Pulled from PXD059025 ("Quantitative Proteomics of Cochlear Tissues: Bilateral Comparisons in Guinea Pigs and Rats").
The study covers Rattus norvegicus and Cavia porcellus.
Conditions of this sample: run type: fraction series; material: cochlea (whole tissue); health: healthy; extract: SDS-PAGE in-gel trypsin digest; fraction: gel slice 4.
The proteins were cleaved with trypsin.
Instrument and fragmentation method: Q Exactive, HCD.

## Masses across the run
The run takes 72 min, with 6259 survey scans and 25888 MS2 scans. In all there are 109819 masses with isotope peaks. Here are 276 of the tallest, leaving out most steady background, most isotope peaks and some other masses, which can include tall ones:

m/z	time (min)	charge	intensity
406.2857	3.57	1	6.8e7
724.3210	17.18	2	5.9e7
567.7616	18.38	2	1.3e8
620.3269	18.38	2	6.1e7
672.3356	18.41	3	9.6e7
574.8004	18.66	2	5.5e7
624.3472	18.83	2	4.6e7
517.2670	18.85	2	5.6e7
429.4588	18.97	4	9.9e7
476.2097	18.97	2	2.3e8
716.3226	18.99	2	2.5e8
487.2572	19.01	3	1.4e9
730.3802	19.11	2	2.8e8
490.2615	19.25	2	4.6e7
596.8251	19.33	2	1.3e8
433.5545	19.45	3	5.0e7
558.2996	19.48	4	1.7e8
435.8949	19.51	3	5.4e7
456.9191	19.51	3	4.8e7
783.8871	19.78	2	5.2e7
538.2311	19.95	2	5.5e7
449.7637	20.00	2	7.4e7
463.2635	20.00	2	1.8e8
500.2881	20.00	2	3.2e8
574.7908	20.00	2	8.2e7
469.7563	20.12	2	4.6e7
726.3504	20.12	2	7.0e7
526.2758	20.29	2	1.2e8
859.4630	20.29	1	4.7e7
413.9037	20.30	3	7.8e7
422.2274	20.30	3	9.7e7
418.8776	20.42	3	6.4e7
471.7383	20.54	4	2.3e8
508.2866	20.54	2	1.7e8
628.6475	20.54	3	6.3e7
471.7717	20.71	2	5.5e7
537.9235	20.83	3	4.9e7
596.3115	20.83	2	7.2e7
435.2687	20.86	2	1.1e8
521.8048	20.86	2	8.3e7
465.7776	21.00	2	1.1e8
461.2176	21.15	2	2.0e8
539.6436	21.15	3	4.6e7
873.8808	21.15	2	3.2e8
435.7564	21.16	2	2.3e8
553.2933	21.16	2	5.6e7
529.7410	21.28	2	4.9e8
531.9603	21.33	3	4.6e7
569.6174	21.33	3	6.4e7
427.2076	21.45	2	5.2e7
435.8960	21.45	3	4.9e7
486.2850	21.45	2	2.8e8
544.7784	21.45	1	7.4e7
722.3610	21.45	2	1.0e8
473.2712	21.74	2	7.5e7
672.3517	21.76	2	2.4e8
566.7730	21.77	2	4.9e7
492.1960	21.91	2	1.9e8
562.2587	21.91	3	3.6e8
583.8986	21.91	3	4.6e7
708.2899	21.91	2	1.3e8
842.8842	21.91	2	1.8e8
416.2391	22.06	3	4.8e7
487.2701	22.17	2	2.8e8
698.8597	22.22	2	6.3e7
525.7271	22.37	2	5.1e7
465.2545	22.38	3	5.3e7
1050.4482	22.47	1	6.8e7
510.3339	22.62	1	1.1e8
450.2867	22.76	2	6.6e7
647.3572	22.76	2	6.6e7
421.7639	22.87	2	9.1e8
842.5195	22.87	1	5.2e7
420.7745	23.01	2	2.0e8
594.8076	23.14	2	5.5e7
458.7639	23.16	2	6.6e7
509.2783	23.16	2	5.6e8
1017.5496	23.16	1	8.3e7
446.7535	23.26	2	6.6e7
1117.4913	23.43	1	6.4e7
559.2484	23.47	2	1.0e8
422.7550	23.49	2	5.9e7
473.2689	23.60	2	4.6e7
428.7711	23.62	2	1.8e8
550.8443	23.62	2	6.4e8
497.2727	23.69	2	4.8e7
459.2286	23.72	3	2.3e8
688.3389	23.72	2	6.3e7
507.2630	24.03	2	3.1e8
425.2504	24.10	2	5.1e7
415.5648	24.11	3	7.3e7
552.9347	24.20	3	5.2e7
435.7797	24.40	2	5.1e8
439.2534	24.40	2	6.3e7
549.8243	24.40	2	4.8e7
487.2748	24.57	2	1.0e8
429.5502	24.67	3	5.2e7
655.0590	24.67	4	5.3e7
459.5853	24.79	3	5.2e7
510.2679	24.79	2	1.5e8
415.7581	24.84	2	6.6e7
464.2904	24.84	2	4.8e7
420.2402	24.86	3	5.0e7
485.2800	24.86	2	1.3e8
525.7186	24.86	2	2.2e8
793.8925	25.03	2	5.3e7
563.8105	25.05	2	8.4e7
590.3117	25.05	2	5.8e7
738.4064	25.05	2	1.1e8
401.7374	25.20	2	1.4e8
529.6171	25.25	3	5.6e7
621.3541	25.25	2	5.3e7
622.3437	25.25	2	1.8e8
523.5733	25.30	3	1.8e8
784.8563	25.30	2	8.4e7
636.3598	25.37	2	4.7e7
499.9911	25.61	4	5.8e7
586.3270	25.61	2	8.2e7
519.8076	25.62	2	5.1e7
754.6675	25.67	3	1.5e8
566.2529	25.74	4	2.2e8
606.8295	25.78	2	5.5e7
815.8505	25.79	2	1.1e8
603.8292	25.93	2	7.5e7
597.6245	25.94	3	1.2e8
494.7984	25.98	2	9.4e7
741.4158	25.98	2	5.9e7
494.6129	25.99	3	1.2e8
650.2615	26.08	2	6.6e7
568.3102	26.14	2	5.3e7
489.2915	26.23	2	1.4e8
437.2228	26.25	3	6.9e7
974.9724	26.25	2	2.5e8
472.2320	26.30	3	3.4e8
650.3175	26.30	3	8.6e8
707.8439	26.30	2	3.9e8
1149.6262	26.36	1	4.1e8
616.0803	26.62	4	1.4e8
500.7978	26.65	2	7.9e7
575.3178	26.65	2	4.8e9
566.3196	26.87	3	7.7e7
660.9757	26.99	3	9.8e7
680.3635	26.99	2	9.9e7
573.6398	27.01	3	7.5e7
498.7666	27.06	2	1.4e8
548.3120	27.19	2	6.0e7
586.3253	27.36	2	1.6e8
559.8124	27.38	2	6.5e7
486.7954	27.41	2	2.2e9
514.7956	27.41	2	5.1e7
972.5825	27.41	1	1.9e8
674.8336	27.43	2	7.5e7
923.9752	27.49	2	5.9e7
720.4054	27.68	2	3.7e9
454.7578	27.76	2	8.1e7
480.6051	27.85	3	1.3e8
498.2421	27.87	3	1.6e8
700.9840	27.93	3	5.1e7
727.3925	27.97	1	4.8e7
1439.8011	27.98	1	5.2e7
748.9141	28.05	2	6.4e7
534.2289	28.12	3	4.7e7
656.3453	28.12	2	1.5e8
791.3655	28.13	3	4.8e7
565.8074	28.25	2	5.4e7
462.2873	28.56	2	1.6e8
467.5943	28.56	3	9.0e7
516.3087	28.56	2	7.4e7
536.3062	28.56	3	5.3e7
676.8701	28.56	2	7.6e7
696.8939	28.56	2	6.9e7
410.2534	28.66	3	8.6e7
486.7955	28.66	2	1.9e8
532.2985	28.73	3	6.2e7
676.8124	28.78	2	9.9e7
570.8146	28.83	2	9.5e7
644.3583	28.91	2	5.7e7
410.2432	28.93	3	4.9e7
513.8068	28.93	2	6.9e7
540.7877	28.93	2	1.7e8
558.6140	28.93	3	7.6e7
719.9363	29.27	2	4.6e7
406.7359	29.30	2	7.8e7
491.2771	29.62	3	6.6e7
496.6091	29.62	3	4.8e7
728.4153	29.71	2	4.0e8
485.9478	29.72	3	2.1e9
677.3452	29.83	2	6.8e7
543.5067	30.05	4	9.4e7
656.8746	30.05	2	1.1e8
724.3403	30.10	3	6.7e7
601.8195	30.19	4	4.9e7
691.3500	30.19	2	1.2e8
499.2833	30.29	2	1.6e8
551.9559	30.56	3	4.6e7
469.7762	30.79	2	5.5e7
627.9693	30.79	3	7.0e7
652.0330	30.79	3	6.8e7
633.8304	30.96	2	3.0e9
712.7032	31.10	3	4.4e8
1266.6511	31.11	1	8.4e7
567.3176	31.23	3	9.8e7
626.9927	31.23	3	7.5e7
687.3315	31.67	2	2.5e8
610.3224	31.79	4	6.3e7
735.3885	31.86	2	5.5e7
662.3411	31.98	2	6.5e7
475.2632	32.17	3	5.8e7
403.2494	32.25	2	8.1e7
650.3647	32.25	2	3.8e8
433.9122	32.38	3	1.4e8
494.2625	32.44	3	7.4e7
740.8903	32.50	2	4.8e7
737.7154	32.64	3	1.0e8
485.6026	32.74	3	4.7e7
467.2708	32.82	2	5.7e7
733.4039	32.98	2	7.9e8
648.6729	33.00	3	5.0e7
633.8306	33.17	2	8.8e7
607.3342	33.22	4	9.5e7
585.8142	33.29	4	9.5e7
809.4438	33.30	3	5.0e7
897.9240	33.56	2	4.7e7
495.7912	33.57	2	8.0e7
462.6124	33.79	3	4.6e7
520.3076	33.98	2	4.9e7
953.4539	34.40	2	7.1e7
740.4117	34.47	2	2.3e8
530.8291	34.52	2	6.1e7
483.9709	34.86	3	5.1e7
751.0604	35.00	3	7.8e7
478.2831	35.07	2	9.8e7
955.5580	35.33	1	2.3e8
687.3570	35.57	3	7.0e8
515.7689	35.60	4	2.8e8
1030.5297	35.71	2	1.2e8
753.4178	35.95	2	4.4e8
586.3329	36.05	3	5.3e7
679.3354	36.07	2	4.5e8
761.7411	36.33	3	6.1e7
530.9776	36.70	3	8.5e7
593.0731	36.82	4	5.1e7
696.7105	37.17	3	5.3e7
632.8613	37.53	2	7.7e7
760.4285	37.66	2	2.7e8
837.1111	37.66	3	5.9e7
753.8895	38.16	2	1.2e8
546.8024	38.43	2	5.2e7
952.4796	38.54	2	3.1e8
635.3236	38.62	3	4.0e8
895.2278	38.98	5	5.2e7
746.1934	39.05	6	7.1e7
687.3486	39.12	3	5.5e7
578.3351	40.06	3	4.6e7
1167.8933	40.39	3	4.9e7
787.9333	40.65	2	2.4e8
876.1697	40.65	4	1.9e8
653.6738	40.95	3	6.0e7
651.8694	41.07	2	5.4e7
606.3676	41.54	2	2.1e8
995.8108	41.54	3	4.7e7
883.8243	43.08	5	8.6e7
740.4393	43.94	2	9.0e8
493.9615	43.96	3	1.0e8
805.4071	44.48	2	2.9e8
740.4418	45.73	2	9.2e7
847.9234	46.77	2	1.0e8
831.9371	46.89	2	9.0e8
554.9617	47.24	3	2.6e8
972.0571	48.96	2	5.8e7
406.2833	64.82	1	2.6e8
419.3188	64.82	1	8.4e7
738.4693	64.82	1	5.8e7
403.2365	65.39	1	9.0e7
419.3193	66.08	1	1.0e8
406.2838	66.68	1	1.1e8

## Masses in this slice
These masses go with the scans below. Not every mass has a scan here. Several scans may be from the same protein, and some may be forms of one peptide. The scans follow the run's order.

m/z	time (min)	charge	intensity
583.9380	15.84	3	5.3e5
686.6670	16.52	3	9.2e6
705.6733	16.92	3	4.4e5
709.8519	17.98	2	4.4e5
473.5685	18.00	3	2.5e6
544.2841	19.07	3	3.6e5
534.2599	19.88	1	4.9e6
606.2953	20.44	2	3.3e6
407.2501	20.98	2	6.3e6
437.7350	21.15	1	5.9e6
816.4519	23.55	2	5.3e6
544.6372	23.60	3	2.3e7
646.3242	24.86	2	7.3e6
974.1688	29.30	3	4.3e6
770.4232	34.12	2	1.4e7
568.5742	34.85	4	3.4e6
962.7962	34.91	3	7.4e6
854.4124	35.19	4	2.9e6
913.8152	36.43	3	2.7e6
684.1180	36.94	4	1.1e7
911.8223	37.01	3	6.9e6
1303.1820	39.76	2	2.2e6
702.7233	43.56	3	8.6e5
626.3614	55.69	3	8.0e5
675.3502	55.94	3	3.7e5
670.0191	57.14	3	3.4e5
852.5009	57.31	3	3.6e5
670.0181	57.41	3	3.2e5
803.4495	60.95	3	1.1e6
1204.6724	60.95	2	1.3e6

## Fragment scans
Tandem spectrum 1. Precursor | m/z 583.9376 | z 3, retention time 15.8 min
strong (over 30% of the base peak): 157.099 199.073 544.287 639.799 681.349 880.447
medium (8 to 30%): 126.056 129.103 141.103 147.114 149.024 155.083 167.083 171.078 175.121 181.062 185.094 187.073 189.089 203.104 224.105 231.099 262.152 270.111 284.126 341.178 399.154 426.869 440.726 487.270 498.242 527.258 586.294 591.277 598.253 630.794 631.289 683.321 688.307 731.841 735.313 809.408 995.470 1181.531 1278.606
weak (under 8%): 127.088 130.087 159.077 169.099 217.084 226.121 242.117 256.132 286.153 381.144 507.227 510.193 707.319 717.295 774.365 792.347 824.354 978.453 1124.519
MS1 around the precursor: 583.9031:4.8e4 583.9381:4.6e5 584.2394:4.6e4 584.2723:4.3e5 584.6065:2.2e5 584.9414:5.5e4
Interpretation: ESAPSPGEDAQHGPQSR, 99%
Protein: Procollagen C-endopeptidase enhancer 1 (Pcolce, O08628)
Labelled peaks:
* 127.088 = internal-PG-28
* 141.103 = internal-AP-28
* 155.083 = internal-PG
* 157.099 = internal-PS-28
* 159.077 = internal-SA
* 167.083 = internal-PS-18
* 169.099 = internal-AP
* 175.121 = y1
* 185.094 = internal-PS
* 187.073 = internal-GE
* 189.089 = a2
* 199.073 = b2-18
* 217.084 = b2
* 224.105 = internal-SPG-18
* 226.121 = internal-PQ
* 242.117 = internal-SPG
* 256.132 = internal-SAP
* 262.152 = y2
* 270.111 = b3-18
* 284.126 = internal-PGE
* 341.178 = y6^2
* 399.154 = internal-PGED
* 440.726 = y8^2
* 487.270 = y4
* 498.242 = y9^2
* 527.258 = y5-17
* 544.287 = y5
* 591.277 = y11^2
* 598.253 = internal-PGEDAQ
* 630.794 = y12-18^2
* 631.289 = y12-17^2
* 639.799 = y12^2
* 681.349 = y6
* 683.321 = y13^2
* 731.841 = y14^2
* 809.408 = y7
* 880.447 = y8
* 978.453 = y9-17
* 995.470 = y9
* 1124.519 = y10
* 1181.531 = y11
* 1278.606 = y12

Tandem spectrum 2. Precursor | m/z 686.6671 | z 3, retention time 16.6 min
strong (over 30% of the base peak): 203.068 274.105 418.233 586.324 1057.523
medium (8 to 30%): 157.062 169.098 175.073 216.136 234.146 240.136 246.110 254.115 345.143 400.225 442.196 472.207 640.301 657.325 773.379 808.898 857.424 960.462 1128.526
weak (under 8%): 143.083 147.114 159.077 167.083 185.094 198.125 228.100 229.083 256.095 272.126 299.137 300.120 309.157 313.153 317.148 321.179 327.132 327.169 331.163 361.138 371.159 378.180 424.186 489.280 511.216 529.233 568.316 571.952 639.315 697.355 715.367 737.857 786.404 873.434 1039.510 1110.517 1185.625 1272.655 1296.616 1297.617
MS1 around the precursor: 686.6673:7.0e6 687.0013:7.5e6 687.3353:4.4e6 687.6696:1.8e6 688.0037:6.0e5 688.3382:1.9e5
Interpretation: SDAAPAASDSKPSSAEPAPSSK, 99%
Protein: Brain abundant, membrane attached signal protein 1 (Basp1, A0ABK0LPS0)
Labelled peaks:
* 143.083 = internal-AA
* 147.114 = y1
* 159.077 = internal-AS
* 167.083 = internal-PS-18
* 169.098 = internal-AP
* 175.073 = a2
* 185.094 = internal-PS
* 203.068 = b2
* 216.136 = y2-18
* 234.146 = y2
* 240.136 = internal-AAP
* 246.110 = a3
* 254.115 = internal-PSS-18
* 256.095 = b3-18
* 272.126 = internal-PSS
* 274.105 = b3
* 313.153 = internal-DSK-18
* 317.148 = a4
* 321.179 = y3
* 327.132 = b4-18
* 327.169 = internal-PAAS
* 331.163 = internal-DSK
* 345.143 = b4
* 361.138 = internal-ASDS
* 400.225 = y4-18
* 418.233 = y4
* 424.186 = b5-18
* 442.196 = b5
* 472.207 = internal-PSSAE
* 529.233 = internal-PAASDS
* 568.316 = y6-18
* 586.324 = y6
* 697.355 = y7-18
* 715.367 = y7
* 737.857 = y15^2
* 773.379 = y16^2
* 786.404 = y8
* 808.898 = y17^2
* 857.424 = y18^2
* 873.434 = y9
* 960.462 = y10
* 1039.510 = y11-18
* 1057.523 = y11
* 1185.625 = y12
* 1272.655 = y13

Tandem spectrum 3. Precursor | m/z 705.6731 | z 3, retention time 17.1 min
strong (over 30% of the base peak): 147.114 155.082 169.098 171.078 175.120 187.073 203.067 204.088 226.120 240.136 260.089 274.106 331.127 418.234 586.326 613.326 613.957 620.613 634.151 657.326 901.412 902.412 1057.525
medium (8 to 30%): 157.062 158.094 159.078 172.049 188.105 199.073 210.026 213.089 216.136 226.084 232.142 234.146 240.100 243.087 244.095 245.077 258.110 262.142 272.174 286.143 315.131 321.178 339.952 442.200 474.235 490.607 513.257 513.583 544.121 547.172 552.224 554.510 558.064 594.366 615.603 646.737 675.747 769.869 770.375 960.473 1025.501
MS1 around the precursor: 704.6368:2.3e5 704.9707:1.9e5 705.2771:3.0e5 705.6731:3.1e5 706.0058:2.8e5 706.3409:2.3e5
Interpretation: (cam)-SDAAPAASDSKPSSAEPAPSSK, 30%
Protein: Brain abundant, membrane attached signal protein 1 (Basp1, A0ABK0LPS0), if the peptide is right
Labelled peaks:
* 147.114 = y1
* 216.136 = y2-18
* 234.146 = y2
* 240.136 = internal-AAP
* 258.110 = internal-DAA
* 260.089 = b2
* 274.106 = internal-ASD
* 321.178 = y3
* 331.127 = b3
* 418.234 = y4
* 442.200 = internal-PAASD
* 586.326 = y6
* 960.473 = y10
* 1057.525 = y11

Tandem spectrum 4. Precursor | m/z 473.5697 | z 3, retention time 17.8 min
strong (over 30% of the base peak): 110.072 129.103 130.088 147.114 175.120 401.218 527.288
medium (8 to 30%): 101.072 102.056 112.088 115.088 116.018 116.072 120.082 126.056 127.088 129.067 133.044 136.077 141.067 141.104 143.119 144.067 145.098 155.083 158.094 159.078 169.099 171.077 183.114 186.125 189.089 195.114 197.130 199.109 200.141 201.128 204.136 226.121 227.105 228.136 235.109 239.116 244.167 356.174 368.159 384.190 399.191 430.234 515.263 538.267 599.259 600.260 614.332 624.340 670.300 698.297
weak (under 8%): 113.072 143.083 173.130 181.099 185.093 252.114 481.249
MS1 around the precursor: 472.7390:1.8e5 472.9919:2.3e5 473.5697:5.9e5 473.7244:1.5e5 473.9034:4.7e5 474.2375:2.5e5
Interpretation: THEIGC(cam)PPPPEGK, 99%
Protein: Histidine-rich glycoprotein (Hrg, Q99PS8)
Labelled peaks:
* 102.056 = immonium E
* 110.072 = immonium H
* 129.103 = y1-18
* 130.088 = y1-17
* 133.044 = immonium C(cam)
* 147.114 = y1
* 186.125 = y2-18
* 204.136 = y2
* 239.116 = b2
* 368.159 = b3
* 430.234 = y4
* 481.249 = b4
* 527.288 = y5
* 538.267 = b5
* 624.340 = y6
* 670.300 = a6
* 698.297 = b6

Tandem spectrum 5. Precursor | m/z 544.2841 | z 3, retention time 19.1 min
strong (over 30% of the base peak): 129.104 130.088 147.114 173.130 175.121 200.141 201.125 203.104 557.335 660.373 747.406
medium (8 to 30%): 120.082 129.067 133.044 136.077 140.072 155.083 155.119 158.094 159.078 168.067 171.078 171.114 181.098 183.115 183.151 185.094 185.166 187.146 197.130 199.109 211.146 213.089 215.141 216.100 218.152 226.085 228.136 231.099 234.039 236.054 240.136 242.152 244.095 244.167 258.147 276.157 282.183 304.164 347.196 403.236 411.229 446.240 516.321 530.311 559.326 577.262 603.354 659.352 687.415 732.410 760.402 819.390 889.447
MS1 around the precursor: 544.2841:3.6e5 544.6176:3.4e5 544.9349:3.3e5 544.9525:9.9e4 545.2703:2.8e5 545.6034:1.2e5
Interpretation: LSPTNC(cam)DASKPLAEK, 85%
Protein: Histidine-rich glycoprotein (Hrg, Q99PS8)
Labelled peaks:
* 129.104 = y1-18
* 130.088 = y1-17
* 133.044 = immonium C(cam)
* 147.114 = y1
* 173.130 = a2
* 183.115 = b2-18
* 201.125 = b2
* 258.147 = y2-18
* 276.157 = y2
* 282.183 = internal-PLA
* 347.196 = y3
* 411.229 = internal-PLAE
* 557.335 = y5

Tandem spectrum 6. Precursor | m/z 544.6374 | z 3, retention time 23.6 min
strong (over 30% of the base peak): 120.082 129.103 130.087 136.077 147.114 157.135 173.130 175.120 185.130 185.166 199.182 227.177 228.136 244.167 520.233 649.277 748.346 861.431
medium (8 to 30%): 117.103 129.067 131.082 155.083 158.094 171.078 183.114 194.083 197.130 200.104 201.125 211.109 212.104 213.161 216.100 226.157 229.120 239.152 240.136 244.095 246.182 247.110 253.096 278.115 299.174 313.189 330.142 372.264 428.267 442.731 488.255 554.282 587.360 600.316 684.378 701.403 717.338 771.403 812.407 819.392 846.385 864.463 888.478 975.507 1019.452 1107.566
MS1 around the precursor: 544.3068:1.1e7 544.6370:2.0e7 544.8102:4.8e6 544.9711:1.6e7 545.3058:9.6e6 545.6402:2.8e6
Interpretation: VQALLDQYNSQKPK, 99%
Protein: Catalase (Cat, P04762)
Labelled peaks:
* 129.103 = y1-18
* 130.087 = y1-17
* 136.077 = immonium Y
* 147.114 = y1
* 211.109 = b2-17
* 226.157 = y2-18
* 228.136 = b2
* 244.167 = y2
* 299.174 = b3
* 313.189 = internal-QAL
* 330.142 = internal-NSQ
* 372.264 = y3
* 488.255 = y8-17^2
* 554.282 = y9^2
* 587.360 = y5
* 684.378 = y6-17
* 701.403 = y6
* 864.463 = y7
* 975.507 = y8-17

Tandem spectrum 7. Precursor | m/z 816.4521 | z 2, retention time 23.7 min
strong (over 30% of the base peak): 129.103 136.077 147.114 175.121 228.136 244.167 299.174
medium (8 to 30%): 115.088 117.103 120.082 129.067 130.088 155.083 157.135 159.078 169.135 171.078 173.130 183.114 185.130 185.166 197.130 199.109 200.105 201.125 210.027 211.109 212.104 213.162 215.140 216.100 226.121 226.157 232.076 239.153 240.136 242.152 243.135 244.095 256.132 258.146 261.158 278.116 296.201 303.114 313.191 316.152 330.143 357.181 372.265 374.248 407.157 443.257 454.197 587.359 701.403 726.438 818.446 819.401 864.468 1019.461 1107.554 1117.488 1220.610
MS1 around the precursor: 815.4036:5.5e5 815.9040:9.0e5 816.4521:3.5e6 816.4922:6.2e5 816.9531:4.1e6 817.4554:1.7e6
The same neutral mass as scan 6, in a different charge state and at about the same time. Recurring here: that scan's b2, b3, y1, y2, y3, y5, y6 and y7.
Interpretation: VQALLDQYNSQKPK, 99%
Protein: Catalase (Cat, P04762)
Labelled peaks:
* 129.103 = y1-18
* 130.088 = y1-17
* 136.077 = immonium Y
* 147.114 = y1
* 211.109 = b2-17
* 226.157 = y2-18
* 228.136 = b2
* 244.167 = y2
* 299.174 = b3
* 313.191 = internal-QAL
* 330.143 = internal-NSQ
* 357.181 = internal-LDQ
* 372.265 = y3
* 407.157 = internal-DQY
* 587.359 = y5
* 701.403 = y6
* 864.468 = y7
* 1107.554 = y9

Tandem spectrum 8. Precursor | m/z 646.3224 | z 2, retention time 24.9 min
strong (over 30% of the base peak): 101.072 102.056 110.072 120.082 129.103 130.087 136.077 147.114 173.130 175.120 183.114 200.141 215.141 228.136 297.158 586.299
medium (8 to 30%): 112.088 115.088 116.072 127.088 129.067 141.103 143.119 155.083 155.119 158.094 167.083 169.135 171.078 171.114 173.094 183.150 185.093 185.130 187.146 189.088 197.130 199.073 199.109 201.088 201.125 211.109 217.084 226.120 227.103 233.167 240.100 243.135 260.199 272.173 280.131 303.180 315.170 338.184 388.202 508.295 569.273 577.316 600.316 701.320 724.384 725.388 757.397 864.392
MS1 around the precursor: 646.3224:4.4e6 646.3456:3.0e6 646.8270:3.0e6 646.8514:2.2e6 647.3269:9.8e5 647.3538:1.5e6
Interpretation: NLSIYDGPEQR, 99%
Protein: Electron transfer flavoprotein-ubiquinone oxidoreductase, mitochondrial (Etfdh, Q6UPE1)
Labelled peaks:
* 101.072 = immonium Q
* 102.056 = immonium E
* 112.088 = immonium R-17
* 136.077 = immonium Y
* 158.094 = y1-17
* 175.120 = y1
* 200.141 = a2
* 211.109 = b2-17
* 228.136 = b2
* 297.158 = b3-18
* 303.180 = y2
* 315.170 = b3
* 569.273 = y5-17
* 586.299 = y5
* 701.320 = y6
* 864.392 = y7

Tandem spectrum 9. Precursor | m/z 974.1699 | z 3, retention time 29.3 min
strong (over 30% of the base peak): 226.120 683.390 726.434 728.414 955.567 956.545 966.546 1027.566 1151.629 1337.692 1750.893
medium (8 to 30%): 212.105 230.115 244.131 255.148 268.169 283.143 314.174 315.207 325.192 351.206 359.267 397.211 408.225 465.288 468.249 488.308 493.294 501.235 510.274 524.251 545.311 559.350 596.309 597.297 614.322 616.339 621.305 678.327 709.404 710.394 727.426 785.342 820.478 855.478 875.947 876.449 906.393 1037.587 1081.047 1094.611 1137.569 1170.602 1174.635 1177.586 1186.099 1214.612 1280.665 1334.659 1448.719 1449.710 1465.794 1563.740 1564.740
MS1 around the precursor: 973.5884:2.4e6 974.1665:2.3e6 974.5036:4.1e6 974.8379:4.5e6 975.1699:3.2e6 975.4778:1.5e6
Interpretation: GPAGPIGPP(ox)GPAGQP(ox)GDKGEGGAP(ox)GLP(ox)GIAGPR, 40%
Protein: Collagen alpha-1(III) chain (Col3a1, P13941), if the peptide is right
Labelled peaks:
* 226.120 = b3
* 244.131 = internal-DK
* 255.148 = y2-17
* 268.169 = internal-GPI
* 283.143 = b4
* 325.192 = internal-GPIG
* 397.211 = internal-P(ox)GLP(ox)
* 524.251 = internal-P(ox)GPAGQ
* 683.390 = y7
* 875.947 = y19^2
* 876.449 = y19^2 iso1
* 966.546 = y10
* 1037.587 = y11
* 1081.047 = y24^2
* 1094.611 = y12
* 1137.569 = y25^2
* 1151.629 = y13
* 1170.602 = b14
* 1177.586 = y26-17^2
* 1186.099 = y26^2
* 1214.612 = y27^2
* 1280.665 = y14
* 1337.692 = y15
* 1465.794 = y16
* 1750.893 = y19

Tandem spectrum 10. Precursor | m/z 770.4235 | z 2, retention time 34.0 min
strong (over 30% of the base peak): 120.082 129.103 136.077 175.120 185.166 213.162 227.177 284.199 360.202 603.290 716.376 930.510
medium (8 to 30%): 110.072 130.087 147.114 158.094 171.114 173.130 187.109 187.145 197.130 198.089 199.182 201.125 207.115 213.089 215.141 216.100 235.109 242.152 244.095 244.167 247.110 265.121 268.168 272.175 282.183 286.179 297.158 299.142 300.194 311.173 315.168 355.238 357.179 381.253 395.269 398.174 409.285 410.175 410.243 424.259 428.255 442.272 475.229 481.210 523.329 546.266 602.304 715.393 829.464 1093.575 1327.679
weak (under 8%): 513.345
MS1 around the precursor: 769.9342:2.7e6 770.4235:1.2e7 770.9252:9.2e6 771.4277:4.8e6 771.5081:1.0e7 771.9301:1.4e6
Interpretation: unassigned

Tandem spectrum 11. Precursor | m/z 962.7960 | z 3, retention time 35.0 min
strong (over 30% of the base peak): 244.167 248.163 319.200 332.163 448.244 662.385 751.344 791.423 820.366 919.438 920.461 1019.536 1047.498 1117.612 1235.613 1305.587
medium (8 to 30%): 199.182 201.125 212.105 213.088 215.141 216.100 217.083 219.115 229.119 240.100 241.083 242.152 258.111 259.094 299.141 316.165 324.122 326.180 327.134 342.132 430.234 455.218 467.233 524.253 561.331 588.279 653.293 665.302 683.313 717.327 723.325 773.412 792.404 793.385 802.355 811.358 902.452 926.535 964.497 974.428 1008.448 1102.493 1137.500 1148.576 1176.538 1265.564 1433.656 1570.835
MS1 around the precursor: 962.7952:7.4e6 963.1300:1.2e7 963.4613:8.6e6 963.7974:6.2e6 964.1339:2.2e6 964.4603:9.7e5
Interpretation: AFPAYYTSHVQEEQSEVEETIEATK, 99%
Protein: Neurofilament light polypeptide (Nefl, P19527)
Labelled peaks:
* 219.115 = b2
* 248.163 = y2
* 316.165 = b3
* 319.200 = y3
* 332.163 = internal-PAY
* 430.234 = y4-18
* 448.244 = y4
* 561.331 = y5
* 662.385 = y6
* 683.313 = internal-PAYYTS
* 773.412 = y7-18
* 791.423 = y7
* 902.452 = y8-18
* 920.461 = y8
* 1019.536 = y9
* 1148.576 = y10
* 1235.613 = y11

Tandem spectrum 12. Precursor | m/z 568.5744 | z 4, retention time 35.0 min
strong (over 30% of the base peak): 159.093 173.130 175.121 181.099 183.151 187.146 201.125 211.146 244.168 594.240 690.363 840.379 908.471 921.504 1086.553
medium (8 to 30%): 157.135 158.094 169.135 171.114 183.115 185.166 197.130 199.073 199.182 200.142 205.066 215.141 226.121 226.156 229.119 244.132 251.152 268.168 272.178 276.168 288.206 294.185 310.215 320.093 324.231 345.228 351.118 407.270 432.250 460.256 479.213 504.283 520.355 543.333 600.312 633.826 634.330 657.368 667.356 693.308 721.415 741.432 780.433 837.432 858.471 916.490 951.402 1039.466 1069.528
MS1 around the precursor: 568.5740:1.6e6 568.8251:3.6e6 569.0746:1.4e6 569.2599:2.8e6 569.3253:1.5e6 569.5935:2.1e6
Interpretation: no reliable match

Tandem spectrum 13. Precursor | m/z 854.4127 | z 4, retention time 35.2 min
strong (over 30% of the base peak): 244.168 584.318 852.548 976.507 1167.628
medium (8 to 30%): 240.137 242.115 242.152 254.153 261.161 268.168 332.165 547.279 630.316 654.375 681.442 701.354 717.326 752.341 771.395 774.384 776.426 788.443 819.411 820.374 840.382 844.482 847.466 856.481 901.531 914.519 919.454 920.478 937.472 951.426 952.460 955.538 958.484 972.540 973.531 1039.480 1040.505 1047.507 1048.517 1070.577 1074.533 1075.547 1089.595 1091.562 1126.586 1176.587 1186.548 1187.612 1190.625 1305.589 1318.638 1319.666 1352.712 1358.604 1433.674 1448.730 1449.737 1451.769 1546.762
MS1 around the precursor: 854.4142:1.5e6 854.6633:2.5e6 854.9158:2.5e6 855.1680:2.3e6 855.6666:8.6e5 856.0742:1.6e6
Relative to scan 11, the neutral mass is about 528.26 Da heavier. Shifted by that mass: scan 11's y2 to 776.426 (y7 here), y3 to 847.466 (y8 here), y4 to 976.507 (y9 here), y5 to 1089.595 (y10 here), y6 to 1190.625 (y11 here).
Interpretation: AFPAYYTSHVQEEQSEVEETIEATKAEEAK, 90%
Protein: Neurofilament light polypeptide (Nefl, P19527)
Labelled peaks:
* 332.165 = internal-PAY
* 547.279 = y5
* 776.426 = y7
* 847.466 = y8
* 937.472 = y17-18^2
* 958.484 = y9-18
* 976.507 = y9
* 1039.480 = b18-18^2
* 1089.595 = y10
* 1190.625 = y11
* 1319.666 = y12
* 1448.730 = y13
* 1449.737 = y13 iso1

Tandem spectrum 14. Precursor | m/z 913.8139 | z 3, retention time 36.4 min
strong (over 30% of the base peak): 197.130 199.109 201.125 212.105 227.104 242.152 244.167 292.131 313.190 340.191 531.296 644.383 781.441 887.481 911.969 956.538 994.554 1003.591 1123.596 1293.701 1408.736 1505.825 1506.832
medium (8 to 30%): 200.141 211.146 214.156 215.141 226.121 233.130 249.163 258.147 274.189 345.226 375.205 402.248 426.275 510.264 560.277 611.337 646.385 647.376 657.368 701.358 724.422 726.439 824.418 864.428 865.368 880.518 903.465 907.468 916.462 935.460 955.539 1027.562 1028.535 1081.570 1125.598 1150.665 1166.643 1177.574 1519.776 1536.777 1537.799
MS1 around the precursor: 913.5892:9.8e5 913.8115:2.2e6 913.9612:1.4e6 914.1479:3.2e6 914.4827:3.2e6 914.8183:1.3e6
Interpretation: AIQIMYQNLQQDGLENVHLEQVR, 99%
Protein: Carboxypeptidase Q (Cpq, Q6IRK9)
Labelled peaks:
* 274.189 = y2
* 313.190 = b3
* 402.248 = y3
* 426.275 = b4
* 531.296 = y4
* 644.383 = y5
* 781.441 = y6
* 824.418 = y14-17^2
* 880.518 = y7
* 994.554 = y8
* 1123.596 = y9
* 1293.701 = y11
* 1408.736 = y12
* 1519.776 = y13-17
* 1536.777 = y13

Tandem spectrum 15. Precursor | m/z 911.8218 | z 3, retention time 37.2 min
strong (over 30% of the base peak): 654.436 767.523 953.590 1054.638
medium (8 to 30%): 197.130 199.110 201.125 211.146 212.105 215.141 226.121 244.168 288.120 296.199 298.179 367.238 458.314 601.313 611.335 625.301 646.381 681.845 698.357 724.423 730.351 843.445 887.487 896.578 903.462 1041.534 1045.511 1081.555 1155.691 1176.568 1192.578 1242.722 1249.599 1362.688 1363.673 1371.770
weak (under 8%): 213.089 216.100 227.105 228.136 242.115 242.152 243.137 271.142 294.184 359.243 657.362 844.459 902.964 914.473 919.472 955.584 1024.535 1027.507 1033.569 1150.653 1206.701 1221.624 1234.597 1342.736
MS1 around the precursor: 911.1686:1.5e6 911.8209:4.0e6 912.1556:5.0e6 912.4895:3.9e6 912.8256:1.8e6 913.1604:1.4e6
Interpretation: KTFSHELSDFGLESTTGEIPVVAIR, 99%
Protein: Protein disulfide-isomerase A3 (Pdia3, P11598)
Labelled peaks:
* 197.130 = internal-PV
* 201.125 = internal-LS
* 211.146 = internal-IP
* 215.141 = internal-EL-28
* 243.137 = internal-EL
* 296.199 = internal-PVV
* 359.243 = y3
* 367.238 = internal-PVVA
* 458.314 = y4
* 601.313 = b5
* 625.301 = b11^2
* 654.436 = y6
* 681.845 = b12^2
* 730.351 = b6
* 767.523 = y7
* 843.445 = b7
* 896.578 = y8
* 953.590 = y9
* 1027.507 = b9-18
* 1045.511 = b9
* 1054.638 = y10
* 1155.691 = y11
* 1192.578 = b10
* 1242.722 = y12
* 1249.599 = b11
* 1362.688 = b12
* 1371.770 = y13

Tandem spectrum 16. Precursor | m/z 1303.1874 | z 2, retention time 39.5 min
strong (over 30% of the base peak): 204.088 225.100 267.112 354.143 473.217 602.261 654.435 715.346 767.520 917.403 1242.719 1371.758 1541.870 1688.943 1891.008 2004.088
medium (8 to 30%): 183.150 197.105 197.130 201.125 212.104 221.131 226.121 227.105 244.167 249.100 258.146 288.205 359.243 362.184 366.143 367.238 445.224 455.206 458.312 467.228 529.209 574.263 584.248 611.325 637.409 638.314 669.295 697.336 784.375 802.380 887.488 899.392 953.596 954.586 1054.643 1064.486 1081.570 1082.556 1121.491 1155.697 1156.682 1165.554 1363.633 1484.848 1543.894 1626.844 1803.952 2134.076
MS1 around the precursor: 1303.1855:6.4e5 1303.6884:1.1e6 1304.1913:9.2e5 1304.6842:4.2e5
Relative to scan 15, this peptide measures about 128.08 Da lighter. The peaks in common include scan 15's y4, y6, y7, y9, y10, y11, y12 and y13. Shifted by that mass: that scan's b6 to 602.261 (b5 here), b7 to 715.346 (b6 here), b10 to 1064.486 (b9 here), b11 to 1121.491 (b10 here).
Interpretation: TFSHELSDFGLESTTGEIPVVAIR, 90%
Protein: Protein disulfide-isomerase A3 (Pdia3, P11598)
Labelled peaks:
* 197.105 = internal-SH-28
* 197.130 = internal-PV
* 201.125 = internal-LS
* 221.131 = a2
* 225.100 = internal-SH
* 249.100 = internal-HE-18
* 267.112 = internal-HE
* 288.205 = y2
* 354.143 = internal-SHE
* 359.243 = y3
* 367.238 = internal-PVVA
* 445.224 = a4
* 455.206 = b4-18
* 458.312 = y4
* 467.228 = internal-SHEL
* 473.217 = b4
* 574.263 = a5
* 584.248 = b5-18
* 602.261 = b5
* 637.409 = y6-17
* 654.435 = y6
* 697.336 = b6-18
* 715.346 = b6
* 767.520 = y7
* 784.375 = b7-18
* 802.380 = b7
* 899.392 = b8-18
* 917.403 = b8
* 953.596 = y9
* 1054.643 = y10
* 1064.486 = b9
* 1121.491 = b10
* 1155.697 = y11
* 1242.719 = y12
* 1363.633 = b12
* 1371.758 = y13
* 1484.848 = y14
* 1541.870 = y15
* 1688.943 = y16
* 1803.952 = y17
* 1891.008 = y18
* 2004.088 = y19

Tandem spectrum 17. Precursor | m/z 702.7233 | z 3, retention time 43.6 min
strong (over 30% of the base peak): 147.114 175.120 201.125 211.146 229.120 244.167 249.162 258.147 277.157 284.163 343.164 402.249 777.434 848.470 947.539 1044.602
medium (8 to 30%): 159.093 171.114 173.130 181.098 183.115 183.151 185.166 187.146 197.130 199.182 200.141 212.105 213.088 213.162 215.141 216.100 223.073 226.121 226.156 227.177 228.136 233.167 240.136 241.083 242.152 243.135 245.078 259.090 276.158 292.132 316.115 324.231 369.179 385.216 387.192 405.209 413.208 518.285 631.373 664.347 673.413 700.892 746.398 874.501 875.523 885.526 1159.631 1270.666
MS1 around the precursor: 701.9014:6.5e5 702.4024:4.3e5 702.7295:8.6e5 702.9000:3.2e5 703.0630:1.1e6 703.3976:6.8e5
Interpretation: LYQSTLLQDGLKDLLEEK, 99%
Protein: Kelch-like protein 41 (Klhl41, Q9ER30)
Labelled peaks:
* 147.114 = y1
* 249.162 = a2
* 258.147 = y2-18
* 276.158 = y2
* 277.157 = b2
* 387.192 = y3-18
* 518.285 = y4
* 631.373 = y5
* 700.892 = y12^2
* 746.398 = y6
* 874.501 = y7
* 1044.602 = y9
* 1159.631 = y10
* 1270.666 = y11-17
Likely interfering peptide: LDNLVAIFDINR, 2+, precursor 701.89. Ions: y1 175.120, b2 229.120, b3 343.164, y3 402.249, y5 664.347, y6 777.434, y7 848.470, y8 947.539

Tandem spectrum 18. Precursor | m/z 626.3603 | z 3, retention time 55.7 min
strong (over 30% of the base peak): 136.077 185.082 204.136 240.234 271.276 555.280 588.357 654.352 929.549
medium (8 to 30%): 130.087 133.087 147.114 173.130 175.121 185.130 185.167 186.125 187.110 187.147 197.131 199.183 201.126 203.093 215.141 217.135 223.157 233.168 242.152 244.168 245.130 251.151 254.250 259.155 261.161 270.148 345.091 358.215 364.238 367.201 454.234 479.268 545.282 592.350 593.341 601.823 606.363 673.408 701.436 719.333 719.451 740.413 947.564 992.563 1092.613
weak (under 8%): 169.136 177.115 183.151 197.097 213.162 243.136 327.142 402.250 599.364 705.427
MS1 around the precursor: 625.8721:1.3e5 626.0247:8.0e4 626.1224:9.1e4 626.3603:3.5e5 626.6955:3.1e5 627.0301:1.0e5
Interpretation: ELLLHLIDYLVTSYGK, 99%
Protein: Carboxypeptidase M (Cpm, A6IGT0)
Labelled peaks:
* 130.087 = y1-17
* 136.077 = immonium Y
* 147.114 = y1
* 186.125 = y2-18
* 187.110 = y2-17
* 204.136 = y2
* 215.141 = a2
* 243.136 = b2
* 364.238 = internal-LLH
* 367.201 = y3
* 454.234 = y4
* 479.268 = internal-HLID
* 555.280 = y5
* 588.357 = b5-18
* 606.363 = b5
* 654.352 = y6
* 701.436 = b6-18
* 719.451 = b6
* 929.549 = b8-18
* 947.564 = b8
* 1092.613 = b9-18

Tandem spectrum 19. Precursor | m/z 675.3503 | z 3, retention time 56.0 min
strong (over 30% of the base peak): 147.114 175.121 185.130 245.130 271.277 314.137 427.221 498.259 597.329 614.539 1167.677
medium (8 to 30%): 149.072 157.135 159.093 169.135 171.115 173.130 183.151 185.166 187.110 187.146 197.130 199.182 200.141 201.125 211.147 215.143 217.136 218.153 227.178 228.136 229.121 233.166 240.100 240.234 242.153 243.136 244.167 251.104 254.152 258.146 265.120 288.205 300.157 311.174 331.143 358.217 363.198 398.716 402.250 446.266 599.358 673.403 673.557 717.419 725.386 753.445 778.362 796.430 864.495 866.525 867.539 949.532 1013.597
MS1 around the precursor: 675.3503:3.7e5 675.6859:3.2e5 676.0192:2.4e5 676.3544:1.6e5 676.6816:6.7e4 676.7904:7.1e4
Interpretation: LADYC(cam)AVAM(ox)FIHQLLSR, 90%
Protein: Ectonucleoside triphosphate diphosphohydrolase 2 (Entpd2, O35795)
Labelled peaks:
* 157.135 = a2
* 175.121 = y1
* 185.130 = b2
* 245.130 = y2-17
* 300.157 = b3
* 358.217 = y3-17
* 599.358 = y5-17
* 753.445 = y6
* 866.525 = y7
* 1013.597 = y8
* 1167.677 = y10-64

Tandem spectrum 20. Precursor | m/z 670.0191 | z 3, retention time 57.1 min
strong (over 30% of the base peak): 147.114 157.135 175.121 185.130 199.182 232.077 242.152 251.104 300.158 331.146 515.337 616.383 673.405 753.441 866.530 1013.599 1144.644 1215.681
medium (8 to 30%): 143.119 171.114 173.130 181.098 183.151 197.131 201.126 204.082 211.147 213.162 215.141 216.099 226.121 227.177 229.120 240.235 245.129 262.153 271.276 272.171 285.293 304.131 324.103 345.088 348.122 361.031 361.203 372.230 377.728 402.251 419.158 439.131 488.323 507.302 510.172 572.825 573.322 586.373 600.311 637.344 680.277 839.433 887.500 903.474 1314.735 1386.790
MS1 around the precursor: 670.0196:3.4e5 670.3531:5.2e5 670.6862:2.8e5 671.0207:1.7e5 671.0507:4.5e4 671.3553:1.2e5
Compared with scan 19, the neutral mass is about 15.99 Da lighter. The peaks in common include scan 19's b2, b3, y1, y6, y7 and y8.
Interpretation: LADYC(cam)AVAMFIHQLLSR, 99%
Protein: Ectonucleoside triphosphate diphosphohydrolase 2 (Entpd2, O35795)
Labelled peaks:
* 143.119 = internal-AV-28
* 157.135 = a2
* 171.114 = internal-AV
* 173.130 = internal-LS-28
* 175.121 = y1
* 185.130 = b2
* 199.182 = internal-LL-28
* 201.126 = internal-LS
* 204.082 = internal-C(cam)A-28
* 227.177 = internal-LL
* 232.077 = internal-C(cam)A
* 242.152 = internal-QL
* 245.129 = y2-17
* 262.153 = y2
* 300.158 = b3
* 324.103 = internal-YC(cam)
* 331.146 = internal-C(cam)AV
* 439.131 = internal-DYC(cam)
* 488.323 = y4
* 507.302 = y8^2
* 510.172 = internal-ADYC(cam)
* 572.825 = y9^2
* 573.322 = y9^2 iso1
* 616.383 = y5
* 753.441 = y6
* 866.530 = y7
* 1013.599 = y8
* 1144.644 = y9
* 1215.681 = y10
* 1314.735 = y11

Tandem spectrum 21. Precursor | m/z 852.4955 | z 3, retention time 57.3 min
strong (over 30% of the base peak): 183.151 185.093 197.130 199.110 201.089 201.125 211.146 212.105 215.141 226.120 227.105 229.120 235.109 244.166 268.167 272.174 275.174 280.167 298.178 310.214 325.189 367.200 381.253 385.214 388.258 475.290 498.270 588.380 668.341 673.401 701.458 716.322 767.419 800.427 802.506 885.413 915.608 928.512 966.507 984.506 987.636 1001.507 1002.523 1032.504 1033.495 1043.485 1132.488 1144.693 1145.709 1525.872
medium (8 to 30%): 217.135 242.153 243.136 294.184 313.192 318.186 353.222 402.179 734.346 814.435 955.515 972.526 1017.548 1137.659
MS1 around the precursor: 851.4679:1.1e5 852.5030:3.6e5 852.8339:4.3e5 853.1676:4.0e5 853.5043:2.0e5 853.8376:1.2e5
Interpretation: NPDKNVVFSPLSISAALTILSLGAK, 90%
Protein: Serine protease inhibitor A3L (Serpina3l, P05544)
Labelled peaks:
* 201.125 = y2-17
* 212.105 = b2
* 242.153 = internal-LGA
* 275.174 = y3
* 280.167 = internal-SPL-18
* 298.178 = internal-SPL
* 313.192 = internal-NVV
* 388.258 = y4
* 475.290 = y5
* 588.380 = y6
* 668.341 = b6
* 701.458 = y7
* 767.419 = b7
* 802.506 = y8
* 915.608 = y9
* 1001.507 = b9
* 1144.693 = y12

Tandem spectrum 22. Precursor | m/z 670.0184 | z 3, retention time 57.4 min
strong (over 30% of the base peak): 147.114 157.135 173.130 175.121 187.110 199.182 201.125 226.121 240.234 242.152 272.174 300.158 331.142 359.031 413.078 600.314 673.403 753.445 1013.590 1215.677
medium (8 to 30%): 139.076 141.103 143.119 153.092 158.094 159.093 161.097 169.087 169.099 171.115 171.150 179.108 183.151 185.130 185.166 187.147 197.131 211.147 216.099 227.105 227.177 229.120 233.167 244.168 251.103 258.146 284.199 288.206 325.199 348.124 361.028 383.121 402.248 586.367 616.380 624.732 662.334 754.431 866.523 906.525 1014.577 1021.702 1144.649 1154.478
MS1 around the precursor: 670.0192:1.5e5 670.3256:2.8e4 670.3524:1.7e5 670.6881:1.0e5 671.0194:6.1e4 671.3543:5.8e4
Same precursor as scan 20 and at about the same time. Shared peaks include scan 20's b3, y1, y5, y6, y7, y8, y9 and y10.
Interpretation: LADYC(cam)AVAMFIHQLLSR, 99%
Protein: Ectonucleoside triphosphate diphosphohydrolase 2 (Entpd2, O35795)
Labelled peaks:
* 157.135 = a2
* 158.094 = y1-17
* 175.121 = y1
* 185.130 = b2
* 242.152 = internal-AVA
* 300.158 = b3
* 616.380 = y5
* 753.445 = y6
* 866.523 = y7
* 1013.590 = y8
* 1144.649 = y9
* 1215.677 = y10

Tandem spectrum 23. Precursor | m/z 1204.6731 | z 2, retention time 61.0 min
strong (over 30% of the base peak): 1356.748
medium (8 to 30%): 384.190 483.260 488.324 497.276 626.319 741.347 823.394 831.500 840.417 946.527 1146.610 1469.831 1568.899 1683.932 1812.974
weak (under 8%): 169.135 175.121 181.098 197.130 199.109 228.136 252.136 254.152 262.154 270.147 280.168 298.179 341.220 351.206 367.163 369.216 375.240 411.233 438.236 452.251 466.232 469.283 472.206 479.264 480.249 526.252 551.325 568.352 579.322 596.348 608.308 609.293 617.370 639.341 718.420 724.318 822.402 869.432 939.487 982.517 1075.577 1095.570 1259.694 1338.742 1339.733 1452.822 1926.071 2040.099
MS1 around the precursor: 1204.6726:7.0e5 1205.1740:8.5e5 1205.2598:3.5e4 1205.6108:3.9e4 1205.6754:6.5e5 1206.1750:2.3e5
Interpretation: VPTANLEDVLPLAEDLTEILSR, 99%
Protein: Vitamin D-binding protein (Gc, P04276)
Labelled peaks:
* 169.135 = a2
* 175.121 = y1
* 181.098 = internal-PT-18
* 197.130 = b2
* 199.109 = internal-PT
* 228.136 = internal-NL
* 252.136 = internal-PTA-18
* 262.154 = y2
* 270.147 = internal-PTA
* 280.168 = b3-18
* 298.179 = b3
* 341.220 = a4
* 351.206 = b4-18
* 369.216 = b4
* 375.240 = y3
* 384.190 = internal-PTAN
* 466.232 = b5-17
* 472.206 = internal-NLED
* 483.260 = b5
* 488.324 = y4
* 497.276 = internal-PTANL
* 526.252 = internal-PLAED
* 568.352 = a6
* 579.322 = b6-17
* 596.348 = b6
* 617.370 = y5
* 626.319 = internal-PTANLE
* 639.341 = internal-PLAEDL
* 718.420 = y6
* 822.402 = b8-18
* 823.394 = b8-17
* 831.500 = y7
* 840.417 = b8
* 939.487 = b9
* 946.527 = y8
* 1075.577 = y9
* 1146.610 = y10
* 1259.694 = y11
* 1338.742 = y12-18
* 1339.733 = y12-17
* 1356.748 = y12
* 1469.831 = y13
* 1568.899 = y14
* 1683.932 = y15
* 1812.974 = y16
* 1926.071 = y17
* 2040.099 = y18

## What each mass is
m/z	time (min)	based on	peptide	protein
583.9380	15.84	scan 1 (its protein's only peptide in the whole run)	ESAPSPGEDAQHGPQSR	Pcolce (rests on one peptide)
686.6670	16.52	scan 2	SDAAPAASDSKPSSAEPAPSSK	Basp1
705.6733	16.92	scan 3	(cam)-SDAAPAASDSKPSSAEPAPSSK (only a guess)	Basp1, if the peptide is right
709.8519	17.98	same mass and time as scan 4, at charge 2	THEIGC(cam)PPPPEGK	Hrg
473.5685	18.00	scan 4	THEIGC(cam)PPPPEGK	Hrg
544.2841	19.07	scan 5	LSPTNC(cam)DASKPLAEK	Hrg
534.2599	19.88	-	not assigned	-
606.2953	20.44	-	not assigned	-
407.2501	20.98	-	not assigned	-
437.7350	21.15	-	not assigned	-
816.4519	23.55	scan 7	VQALLDQYNSQKPK	Cat
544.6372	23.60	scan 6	VQALLDQYNSQKPK	Cat
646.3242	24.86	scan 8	NLSIYDGPEQR	Etfdh
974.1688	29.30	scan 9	GPAGPIGPP(ox)GPAGQP(ox)GDKGEGGAP(ox)GLP(ox)GIAGPR (only a guess)	Col3a1, if the peptide is right
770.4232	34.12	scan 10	not assigned	-
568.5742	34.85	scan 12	not assigned	-
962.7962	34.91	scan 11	AFPAYYTSHVQEEQSEVEETIEATK	Nefl
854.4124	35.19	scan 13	AFPAYYTSHVQEEQSEVEETIEATKAEEAK	Nefl
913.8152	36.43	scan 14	AIQIMYQNLQQDGLENVHLEQVR	Cpq
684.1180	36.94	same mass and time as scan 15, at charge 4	KTFSHELSDFGLESTTGEIPVVAIR	Pdia3
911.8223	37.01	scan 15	KTFSHELSDFGLESTTGEIPVVAIR	Pdia3
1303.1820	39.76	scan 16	TFSHELSDFGLESTTGEIPVVAIR	Pdia3
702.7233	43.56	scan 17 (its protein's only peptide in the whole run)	LYQSTLLQDGLKDLLEEK	Klhl41 (rests on one peptide)
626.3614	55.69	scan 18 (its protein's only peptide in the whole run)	ELLLHLIDYLVTSYGK	Cpm (rests on one peptide)
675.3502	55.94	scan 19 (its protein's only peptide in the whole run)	LADYC(cam)AVAM(ox)FIHQLLSR	Entpd2 (rests on one peptide)
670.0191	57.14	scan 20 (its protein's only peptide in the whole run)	LADYC(cam)AVAMFIHQLLSR	Entpd2 (rests on one peptide)
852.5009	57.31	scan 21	NPDKNVVFSPLSISAALTILSLGAK	Serpina3l
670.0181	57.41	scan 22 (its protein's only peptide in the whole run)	LADYC(cam)AVAMFIHQLLSR	Entpd2 (rests on one peptide)
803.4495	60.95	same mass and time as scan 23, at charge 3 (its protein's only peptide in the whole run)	VPTANLEDVLPLAEDLTEILSR	Gc (rests on one peptide)
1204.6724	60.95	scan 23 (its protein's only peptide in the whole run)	VPTANLEDVLPLAEDLTEILSR	Gc (rests on one peptide)

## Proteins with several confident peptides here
- Scans 4 and 5: 2 peptides of Histidine-rich glycoprotein (Hrg, Q99PS8). These scans cover residues 19-33 and 283-295 of its 525 residues.
- Scans 11 and 13: 2 peptides of Neurofilament light polypeptide (Nefl, P19527). These scans cover residues 439-468 of its 542 residues.
- Scans 15 and 16: 2 peptides of Protein disulfide-isomerase A3 (Pdia3, P11598). These scans cover residues 305-329 of its 505 residues.